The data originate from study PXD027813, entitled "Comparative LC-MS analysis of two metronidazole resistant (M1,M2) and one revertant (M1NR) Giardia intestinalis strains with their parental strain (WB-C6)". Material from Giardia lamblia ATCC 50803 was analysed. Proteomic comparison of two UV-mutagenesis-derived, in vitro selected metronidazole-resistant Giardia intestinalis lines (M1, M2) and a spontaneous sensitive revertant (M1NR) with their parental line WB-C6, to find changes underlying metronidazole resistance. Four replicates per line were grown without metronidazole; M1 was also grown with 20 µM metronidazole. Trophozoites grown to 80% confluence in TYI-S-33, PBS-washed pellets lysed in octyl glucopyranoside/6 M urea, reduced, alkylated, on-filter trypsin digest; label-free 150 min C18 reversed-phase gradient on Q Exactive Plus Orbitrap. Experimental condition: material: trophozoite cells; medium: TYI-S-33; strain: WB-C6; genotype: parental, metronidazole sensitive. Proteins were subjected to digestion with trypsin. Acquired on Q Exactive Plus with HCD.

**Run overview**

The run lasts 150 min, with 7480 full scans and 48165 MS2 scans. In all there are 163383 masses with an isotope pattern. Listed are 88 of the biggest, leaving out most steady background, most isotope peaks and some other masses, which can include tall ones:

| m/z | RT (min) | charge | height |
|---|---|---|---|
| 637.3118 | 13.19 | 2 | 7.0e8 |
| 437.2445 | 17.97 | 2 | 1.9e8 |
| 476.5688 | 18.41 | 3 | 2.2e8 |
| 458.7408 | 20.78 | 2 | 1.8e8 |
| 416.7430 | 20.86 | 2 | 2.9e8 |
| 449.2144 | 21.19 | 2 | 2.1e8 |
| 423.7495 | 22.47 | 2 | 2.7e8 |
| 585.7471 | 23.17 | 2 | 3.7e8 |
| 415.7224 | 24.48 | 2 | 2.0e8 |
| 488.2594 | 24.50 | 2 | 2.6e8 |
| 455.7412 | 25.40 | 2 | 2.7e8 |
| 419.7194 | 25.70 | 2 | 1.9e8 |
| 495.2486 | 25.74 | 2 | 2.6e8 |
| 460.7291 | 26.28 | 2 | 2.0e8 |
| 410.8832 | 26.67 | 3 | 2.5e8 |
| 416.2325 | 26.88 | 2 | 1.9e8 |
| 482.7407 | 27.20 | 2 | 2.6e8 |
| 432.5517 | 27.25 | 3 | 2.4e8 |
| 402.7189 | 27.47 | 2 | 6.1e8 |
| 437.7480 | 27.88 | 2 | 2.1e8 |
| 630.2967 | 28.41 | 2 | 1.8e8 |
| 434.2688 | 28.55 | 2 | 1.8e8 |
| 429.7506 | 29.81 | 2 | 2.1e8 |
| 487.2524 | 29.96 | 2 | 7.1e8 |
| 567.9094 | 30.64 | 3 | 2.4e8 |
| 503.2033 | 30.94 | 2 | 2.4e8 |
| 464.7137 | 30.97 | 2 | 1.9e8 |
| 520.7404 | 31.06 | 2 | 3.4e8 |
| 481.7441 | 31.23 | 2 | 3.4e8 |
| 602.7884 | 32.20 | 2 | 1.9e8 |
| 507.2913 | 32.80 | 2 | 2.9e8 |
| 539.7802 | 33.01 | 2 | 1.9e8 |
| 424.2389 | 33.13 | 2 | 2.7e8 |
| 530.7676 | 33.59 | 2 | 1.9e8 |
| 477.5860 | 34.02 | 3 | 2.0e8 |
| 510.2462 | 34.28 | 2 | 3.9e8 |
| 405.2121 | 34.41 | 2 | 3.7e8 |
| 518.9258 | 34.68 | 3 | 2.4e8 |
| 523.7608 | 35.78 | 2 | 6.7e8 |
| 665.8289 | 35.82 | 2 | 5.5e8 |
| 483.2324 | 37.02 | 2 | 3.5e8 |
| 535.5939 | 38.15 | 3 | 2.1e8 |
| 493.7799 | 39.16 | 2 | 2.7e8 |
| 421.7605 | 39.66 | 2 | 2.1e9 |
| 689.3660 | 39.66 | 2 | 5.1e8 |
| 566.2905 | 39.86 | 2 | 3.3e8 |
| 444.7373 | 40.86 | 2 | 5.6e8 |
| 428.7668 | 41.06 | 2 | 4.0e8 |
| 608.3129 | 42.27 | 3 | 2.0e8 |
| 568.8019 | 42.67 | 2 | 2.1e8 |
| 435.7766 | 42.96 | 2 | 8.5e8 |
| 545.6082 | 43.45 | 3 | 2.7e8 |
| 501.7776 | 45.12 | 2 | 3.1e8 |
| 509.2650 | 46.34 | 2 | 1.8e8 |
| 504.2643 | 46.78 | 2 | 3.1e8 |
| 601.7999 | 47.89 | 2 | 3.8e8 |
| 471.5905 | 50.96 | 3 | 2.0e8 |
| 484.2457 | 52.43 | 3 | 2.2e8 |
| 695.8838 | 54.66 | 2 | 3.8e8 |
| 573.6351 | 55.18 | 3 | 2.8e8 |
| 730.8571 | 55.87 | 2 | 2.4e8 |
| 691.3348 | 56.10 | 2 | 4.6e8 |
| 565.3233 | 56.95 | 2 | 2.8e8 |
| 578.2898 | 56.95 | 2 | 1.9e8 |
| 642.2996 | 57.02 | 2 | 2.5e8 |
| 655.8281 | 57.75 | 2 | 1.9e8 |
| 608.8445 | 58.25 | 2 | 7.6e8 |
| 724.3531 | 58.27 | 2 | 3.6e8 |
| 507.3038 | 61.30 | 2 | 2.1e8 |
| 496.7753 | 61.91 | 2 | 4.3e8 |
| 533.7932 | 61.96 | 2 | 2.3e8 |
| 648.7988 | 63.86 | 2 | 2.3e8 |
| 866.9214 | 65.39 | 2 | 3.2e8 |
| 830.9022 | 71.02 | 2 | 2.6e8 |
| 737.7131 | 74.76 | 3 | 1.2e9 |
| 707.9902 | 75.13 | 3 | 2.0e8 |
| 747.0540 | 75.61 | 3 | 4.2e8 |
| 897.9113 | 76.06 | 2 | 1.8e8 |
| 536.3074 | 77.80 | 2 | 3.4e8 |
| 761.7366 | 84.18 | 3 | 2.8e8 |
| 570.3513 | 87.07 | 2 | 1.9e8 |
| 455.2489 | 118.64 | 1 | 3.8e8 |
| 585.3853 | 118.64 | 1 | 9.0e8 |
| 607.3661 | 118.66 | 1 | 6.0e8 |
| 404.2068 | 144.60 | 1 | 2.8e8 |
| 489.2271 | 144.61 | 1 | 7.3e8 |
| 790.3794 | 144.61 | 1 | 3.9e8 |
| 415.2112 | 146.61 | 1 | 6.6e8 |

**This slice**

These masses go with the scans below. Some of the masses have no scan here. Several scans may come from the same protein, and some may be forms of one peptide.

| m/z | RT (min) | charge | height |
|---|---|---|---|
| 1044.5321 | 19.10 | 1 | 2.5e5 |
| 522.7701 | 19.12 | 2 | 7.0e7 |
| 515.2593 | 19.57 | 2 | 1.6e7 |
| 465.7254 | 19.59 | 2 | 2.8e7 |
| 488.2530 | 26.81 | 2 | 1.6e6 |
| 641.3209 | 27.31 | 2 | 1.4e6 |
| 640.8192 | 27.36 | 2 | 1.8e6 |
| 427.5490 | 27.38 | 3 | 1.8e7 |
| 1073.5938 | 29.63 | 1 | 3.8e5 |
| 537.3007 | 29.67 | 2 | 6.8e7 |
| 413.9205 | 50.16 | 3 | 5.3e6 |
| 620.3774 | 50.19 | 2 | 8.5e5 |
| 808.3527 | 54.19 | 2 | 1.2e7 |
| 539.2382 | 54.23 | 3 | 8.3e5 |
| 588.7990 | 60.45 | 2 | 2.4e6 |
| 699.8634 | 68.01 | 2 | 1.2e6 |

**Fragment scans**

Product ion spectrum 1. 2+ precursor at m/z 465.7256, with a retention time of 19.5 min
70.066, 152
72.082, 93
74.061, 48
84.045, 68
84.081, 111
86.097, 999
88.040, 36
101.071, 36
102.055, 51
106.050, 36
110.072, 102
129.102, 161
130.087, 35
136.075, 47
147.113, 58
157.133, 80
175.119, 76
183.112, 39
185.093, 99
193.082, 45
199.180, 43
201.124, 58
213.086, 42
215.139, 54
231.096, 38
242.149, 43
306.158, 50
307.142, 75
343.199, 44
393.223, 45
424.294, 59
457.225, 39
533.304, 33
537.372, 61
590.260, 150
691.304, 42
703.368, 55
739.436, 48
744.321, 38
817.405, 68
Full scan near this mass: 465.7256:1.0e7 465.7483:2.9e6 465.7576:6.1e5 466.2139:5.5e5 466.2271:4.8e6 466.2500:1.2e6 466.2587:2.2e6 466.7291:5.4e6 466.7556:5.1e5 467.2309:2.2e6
Peak assignments: none made
Best hit: no confident match

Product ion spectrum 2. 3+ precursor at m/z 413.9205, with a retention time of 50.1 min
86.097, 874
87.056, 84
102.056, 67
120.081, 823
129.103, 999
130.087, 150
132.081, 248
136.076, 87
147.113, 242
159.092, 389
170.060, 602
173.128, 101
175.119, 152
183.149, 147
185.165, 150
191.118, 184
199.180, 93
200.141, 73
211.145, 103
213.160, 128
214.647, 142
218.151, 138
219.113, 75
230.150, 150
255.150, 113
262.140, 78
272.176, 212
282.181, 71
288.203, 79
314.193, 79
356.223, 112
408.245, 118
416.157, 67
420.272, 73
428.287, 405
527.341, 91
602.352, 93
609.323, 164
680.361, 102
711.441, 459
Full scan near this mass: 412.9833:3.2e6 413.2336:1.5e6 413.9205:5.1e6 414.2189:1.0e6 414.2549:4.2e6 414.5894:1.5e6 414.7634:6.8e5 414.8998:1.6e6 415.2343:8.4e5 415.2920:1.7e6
Peak assignments: y1 at 147.113, y2 at 218.151, y4 at 428.287, y4++ at 214.647, y7 at 711.441, y7++ at 356.223, y8++ at 420.272, y10++ at 527.341, y1-H2O at 129.103, y1-NH3 at 130.087, y2-H2O at 200.141, a2 at 272.176, parent-NH3+++ at 408.245, int(PLA) at 282.181, immonium L/I at 86.097, immonium W at 159.092
Best hit: WITKPSVPLAK - 99%

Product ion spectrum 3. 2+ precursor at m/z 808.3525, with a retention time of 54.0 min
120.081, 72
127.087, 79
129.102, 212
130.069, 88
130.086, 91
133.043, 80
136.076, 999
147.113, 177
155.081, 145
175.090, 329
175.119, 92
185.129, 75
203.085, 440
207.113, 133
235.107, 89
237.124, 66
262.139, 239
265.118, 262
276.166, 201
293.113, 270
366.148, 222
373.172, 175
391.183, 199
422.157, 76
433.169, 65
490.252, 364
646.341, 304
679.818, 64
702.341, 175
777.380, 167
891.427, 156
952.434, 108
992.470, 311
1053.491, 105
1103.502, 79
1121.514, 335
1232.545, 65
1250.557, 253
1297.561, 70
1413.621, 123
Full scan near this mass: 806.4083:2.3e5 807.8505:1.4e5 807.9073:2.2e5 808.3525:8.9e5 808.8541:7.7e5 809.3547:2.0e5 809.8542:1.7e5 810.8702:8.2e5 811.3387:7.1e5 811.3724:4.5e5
Peak assignments: y1 at 147.113, y2 at 262.139, y3 at 391.183, y4 at 490.252, y6 at 646.341, y7 at 777.380, y8 at 891.427, y9 at 992.470, y10 at 1121.514, y11 at 1250.557, y12 at 1413.621, b2 at 203.085, b3 at 366.148, y1-H2O at 129.102, y1-NH3 at 130.086, y3-H2O at 373.172, y10-H2O at 1103.502, y11-H2O at 1232.545, a2 at 175.090, int(AY-CO) at 207.113, int(AY) at 235.107, int(YE-CO) at 265.118, int(YE) at 293.113, int(YEE) at 422.157, immonium Y at 136.076
Best hit: MAYEETNMGVVEDK - 99%
Looks chimeric with: GPYDETSYPDVDTR [z=2] - b2 at 155.081, y1 at 175.119, y2 at 276.166, b4 at 433.169, y6 at 702.341, y8 at 952.434, y9 at 1053.491, y11 at 1297.561

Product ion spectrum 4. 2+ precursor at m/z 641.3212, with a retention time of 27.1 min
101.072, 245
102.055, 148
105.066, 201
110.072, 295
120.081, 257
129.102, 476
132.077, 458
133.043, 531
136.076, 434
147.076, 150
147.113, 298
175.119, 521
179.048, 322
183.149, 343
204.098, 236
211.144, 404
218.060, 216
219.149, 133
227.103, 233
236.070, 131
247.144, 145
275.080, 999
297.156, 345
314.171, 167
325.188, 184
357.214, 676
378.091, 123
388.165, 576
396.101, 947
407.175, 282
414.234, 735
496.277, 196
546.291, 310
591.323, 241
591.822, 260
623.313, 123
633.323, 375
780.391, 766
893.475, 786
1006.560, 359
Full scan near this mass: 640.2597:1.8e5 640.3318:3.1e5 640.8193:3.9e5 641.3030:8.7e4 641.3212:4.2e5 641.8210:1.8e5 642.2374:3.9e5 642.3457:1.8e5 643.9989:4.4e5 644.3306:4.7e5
Peak assignments: y1 at 175.119, y4 at 546.291, y5 at 633.323, y6 at 780.391, y7 at 893.475, y8 at 1006.560, b2 at 275.080, b3 at 388.165, immonium H at 110.072, immonium F at 120.081, immonium C(cam) at 133.043
Best hit: NC(+57.02)IIFSPHHR at M+1 - 99%

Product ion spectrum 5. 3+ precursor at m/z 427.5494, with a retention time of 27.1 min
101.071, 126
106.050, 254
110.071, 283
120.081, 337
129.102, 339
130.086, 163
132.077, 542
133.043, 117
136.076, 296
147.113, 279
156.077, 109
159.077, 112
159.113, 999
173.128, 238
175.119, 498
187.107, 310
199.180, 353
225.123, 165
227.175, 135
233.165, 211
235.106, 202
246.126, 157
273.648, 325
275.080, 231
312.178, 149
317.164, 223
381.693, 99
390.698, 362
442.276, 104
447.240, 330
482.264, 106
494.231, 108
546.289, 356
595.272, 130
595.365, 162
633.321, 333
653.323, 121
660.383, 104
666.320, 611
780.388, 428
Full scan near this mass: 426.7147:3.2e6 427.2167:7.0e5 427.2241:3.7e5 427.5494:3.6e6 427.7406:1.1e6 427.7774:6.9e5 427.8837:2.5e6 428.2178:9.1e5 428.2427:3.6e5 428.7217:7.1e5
Peak assignments: y1 at 175.119, y2 at 312.178, y3++ at 225.123, y4 at 546.289, y4++ at 273.648, y5 at 633.321, y5++ at 317.164, y6 at 780.388, y6++ at 390.698, y7++ at 447.240, b2 at 275.080, y6-H2O++ at 381.693, immonium H at 110.071, immonium F at 120.081, immonium C(cam) at 133.043
Best hit: NC(+57.02)IIFSPHHR - 99%

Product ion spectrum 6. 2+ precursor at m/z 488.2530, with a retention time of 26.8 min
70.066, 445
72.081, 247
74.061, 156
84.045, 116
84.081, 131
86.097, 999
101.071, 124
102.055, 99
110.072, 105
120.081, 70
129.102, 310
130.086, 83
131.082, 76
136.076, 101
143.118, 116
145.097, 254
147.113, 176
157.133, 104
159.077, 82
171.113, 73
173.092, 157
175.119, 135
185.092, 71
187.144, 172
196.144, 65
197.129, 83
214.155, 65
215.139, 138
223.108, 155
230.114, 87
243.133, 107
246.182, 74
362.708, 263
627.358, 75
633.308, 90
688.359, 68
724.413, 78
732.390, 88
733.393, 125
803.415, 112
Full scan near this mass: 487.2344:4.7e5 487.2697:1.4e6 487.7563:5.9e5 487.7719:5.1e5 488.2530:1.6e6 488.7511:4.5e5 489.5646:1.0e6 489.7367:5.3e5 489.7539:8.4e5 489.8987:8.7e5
Peak assignments: y1 at 147.113, y5 at 633.308, y7 at 803.415, b2 at 173.092, b3 at 230.114, y1-H2O at 129.102, y1-NH3 at 130.086, a1 at 74.061, a2 at 145.097, immonium E-H2O at 84.045, immonium K-NH3 at 84.081, immonium L/I at 86.097, immonium E at 102.055
Best hit: TAGIIEEDK - 99%

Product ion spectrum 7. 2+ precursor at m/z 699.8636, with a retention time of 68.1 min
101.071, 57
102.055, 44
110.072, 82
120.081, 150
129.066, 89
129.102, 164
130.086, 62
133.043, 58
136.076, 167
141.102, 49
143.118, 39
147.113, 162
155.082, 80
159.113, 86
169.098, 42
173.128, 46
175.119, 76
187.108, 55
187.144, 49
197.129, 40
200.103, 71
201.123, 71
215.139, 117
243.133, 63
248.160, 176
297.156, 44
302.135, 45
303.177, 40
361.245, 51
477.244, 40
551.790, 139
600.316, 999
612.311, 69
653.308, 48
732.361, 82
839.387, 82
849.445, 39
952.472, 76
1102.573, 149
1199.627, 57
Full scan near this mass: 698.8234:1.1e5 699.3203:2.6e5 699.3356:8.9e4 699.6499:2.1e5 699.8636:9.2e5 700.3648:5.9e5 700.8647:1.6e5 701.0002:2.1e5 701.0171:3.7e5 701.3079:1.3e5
Peak assignments: y1 at 147.113, y2 at 248.160, y3 at 361.245, y9 at 1102.573, y9++ at 551.790, y10 at 1199.627, y10++ at 600.316, b2 at 129.066, b3 at 200.103, b4 at 297.156, y1-H2O at 129.102, y1-NH3 at 130.086, a2 at 101.071, int(AP-CO) at 141.102, int(AP) at 169.098, int(IT-CO) at 187.144, int(IT-H2O) at 197.129, int(IT) at 215.139, int(PPNC(+57.02)IA) at 653.308, immonium C(cam) at 133.043
Best hit: AGAPPNC(+57.02)IAWITK - 99%

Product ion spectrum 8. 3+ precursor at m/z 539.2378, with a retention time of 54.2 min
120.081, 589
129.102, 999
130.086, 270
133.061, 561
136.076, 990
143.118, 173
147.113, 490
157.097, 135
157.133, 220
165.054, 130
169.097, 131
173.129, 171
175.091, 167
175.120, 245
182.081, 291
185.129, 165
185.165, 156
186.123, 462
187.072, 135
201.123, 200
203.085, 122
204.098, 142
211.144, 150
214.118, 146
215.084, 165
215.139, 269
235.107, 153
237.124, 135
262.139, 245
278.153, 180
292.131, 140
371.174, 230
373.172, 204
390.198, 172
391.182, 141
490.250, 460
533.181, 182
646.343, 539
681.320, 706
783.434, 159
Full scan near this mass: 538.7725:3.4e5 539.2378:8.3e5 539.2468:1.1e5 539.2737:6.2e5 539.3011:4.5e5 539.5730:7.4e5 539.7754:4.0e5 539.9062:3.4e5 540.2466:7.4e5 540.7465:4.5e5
Same neutral mass as scan 3, in a different charge state and at about the same time. Shared peaks include that scan's b2, y1, y2, y3, y4 and y6.
Peak assignments: y1 at 147.113, y2 at 262.139, y3 at 391.182, y4 at 490.250, y6 at 646.343, b2 at 203.085, y1-H2O at 129.102, y1-NH3 at 130.086, y3-H2O at 373.172, a2 at 175.091, immonium Y at 136.076
Best hit: MAYEETNMGVVEDK - 90%

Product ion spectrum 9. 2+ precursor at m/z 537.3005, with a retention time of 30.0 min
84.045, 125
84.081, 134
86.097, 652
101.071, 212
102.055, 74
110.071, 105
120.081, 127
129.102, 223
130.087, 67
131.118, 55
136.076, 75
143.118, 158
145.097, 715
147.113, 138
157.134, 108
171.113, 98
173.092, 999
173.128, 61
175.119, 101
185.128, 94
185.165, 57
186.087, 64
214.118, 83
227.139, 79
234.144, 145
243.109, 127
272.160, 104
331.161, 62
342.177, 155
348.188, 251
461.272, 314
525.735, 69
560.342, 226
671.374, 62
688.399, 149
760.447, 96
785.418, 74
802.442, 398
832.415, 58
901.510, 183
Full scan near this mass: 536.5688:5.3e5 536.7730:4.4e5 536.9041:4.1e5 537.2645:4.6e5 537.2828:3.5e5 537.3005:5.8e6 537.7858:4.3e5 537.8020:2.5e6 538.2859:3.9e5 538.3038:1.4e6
Peak assignments: y1 at 147.113, y2 at 234.144, y3 at 348.188, y4 at 461.272, y5 at 560.342, y6 at 688.399, y7 at 802.442, y8 at 901.510, b2 at 173.092, b3 at 272.160, y1-H2O at 129.102, y1-NH3 at 130.087, y3-NH3 at 331.161, y6-NH3 at 671.374, y7-NH3 at 785.418, a2 at 145.097, int(AV-CO) at 143.118, int(AV) at 171.113, int(VN) at 214.118, int(NQ) at 243.109, int(VNQ) at 342.177, immonium Q-NH3 at 84.045, immonium K-NH3 at 84.081, immonium L/I at 86.097, immonium Q at 101.071
Best hit: TAVNQVINSK - 99%

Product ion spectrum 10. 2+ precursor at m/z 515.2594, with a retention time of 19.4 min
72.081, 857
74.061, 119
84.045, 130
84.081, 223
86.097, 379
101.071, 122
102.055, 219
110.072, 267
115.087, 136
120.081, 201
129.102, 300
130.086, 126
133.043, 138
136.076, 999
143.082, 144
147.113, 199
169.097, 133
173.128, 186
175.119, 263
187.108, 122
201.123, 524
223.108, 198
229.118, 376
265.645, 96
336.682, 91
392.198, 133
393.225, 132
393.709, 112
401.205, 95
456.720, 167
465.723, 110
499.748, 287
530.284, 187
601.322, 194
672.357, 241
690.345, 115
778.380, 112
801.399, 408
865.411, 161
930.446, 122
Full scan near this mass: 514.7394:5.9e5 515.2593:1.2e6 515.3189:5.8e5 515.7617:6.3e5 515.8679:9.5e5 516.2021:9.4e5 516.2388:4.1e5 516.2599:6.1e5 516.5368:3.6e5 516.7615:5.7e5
Peak assignments: y1 at 175.119, y3 at 393.225, y4 at 530.284, y4++ at 265.645, y5 at 601.322, y6 at 672.357, y6++ at 336.682, y7 at 801.399, y7++ at 401.205, y8 at 930.446, y8++ at 465.723, b2 at 229.118, y7-H2O++ at 392.198, y8-H2O++ at 456.720, a2 at 201.123, int(AA-CO) at 115.087, int(AA) at 143.082, immonium V at 72.081, immonium E-H2O at 84.045, immonium E at 102.055, immonium H at 110.072, immonium F at 120.081
Best hit: VEEAAHAFR - 99%

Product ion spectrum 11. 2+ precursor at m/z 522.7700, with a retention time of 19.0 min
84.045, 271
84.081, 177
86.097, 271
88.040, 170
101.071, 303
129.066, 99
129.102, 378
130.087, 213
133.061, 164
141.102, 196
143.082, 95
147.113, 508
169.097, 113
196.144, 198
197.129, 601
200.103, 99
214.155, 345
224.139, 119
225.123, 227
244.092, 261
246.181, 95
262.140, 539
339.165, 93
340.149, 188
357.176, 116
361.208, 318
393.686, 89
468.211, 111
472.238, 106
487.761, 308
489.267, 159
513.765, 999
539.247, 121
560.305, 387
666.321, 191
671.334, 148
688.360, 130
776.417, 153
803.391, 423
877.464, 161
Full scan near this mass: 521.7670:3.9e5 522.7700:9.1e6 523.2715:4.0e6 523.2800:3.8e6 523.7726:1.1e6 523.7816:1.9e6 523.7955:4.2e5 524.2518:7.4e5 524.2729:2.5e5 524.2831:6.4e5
Peak assignments: y1 at 147.113, y2 at 262.140, y3 at 361.208, y4 at 489.267, y5 at 560.305, y6 at 688.360, y7 at 803.391, b3 at 357.176, y1-H2O at 129.102, y1-NH3 at 130.087, y4-NH3 at 472.238, y6-NH3 at 671.334, y7-NH3++ at 393.686, b2-H2O at 224.139, b2-NH3 at 225.123, b3-H2O at 339.165, b3-NH3 at 340.149, b4-NH3 at 468.211, b5-NH3 at 539.247, b6-H2O at 666.321, a1 at 101.071, a2 at 214.155, parent-H2O++ at 513.765, int(QA) at 200.103, int(DQ) at 244.092, immonium Q-NH3 at 84.045, immonium K-NH3 at 84.081, immonium L/I at 86.097, immonium D at 88.040
Best hit: QLDQAQVDK - 99%

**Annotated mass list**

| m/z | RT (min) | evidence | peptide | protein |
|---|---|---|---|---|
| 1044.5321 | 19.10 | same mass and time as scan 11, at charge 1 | QLDQAQVDK | Aldehyde-alcohol dehydrogenase (A8B3J7) |
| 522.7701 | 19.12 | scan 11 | QLDQAQVDK | Aldehyde-alcohol dehydrogenase (A8B3J7) |
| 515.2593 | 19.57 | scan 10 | VEEAAHAFR | Aldehyde-alcohol dehydrogenase (A8B3J7) |
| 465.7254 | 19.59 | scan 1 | unknown | - |
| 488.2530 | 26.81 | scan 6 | TAGIIEEDK | Aldehyde-alcohol dehydrogenase (A8B3J7) |
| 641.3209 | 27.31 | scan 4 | NC(+57.02)IIFSPHHR at M+1 | Aldehyde-alcohol dehydrogenase (A8B3J7) |
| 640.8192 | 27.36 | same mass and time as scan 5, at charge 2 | NC(+57.02)IIFSPHHR | Aldehyde-alcohol dehydrogenase (A8B3J7) |
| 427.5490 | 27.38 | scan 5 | NC(+57.02)IIFSPHHR | Aldehyde-alcohol dehydrogenase (A8B3J7) |
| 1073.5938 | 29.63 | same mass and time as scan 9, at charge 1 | TAVNQVINSK | Aldehyde-alcohol dehydrogenase (A8B3J7) |
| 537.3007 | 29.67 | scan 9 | TAVNQVINSK | Aldehyde-alcohol dehydrogenase (A8B3J7) |
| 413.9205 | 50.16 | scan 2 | WITKPSVPLAK | Aldehyde-alcohol dehydrogenase (A8B3J7) |
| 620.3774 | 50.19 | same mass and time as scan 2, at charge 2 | WITKPSVPLAK | Aldehyde-alcohol dehydrogenase (A8B3J7) |
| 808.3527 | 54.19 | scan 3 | MAYEETNMGVVEDK | Aldehyde-alcohol dehydrogenase (A8B3J7) |
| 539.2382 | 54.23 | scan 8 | MAYEETNMGVVEDK | Aldehyde-alcohol dehydrogenase (A8B3J7) |
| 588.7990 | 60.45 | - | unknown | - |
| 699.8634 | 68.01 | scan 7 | AGAPPNC(+57.02)IAWITK | Aldehyde-alcohol dehydrogenase (A8B3J7) |

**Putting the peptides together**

- Scans 2, 3, 4, 5, 6, 7, 8, 9, 10 and 11: 8 peptides of Aldehyde-alcohol dehydrogenase (GL50803_0093358, A8B3J7). These scans cover residues 26-43, 62-75, 95-103, 142-151, 170-189 and 239-248 of its 888 residues.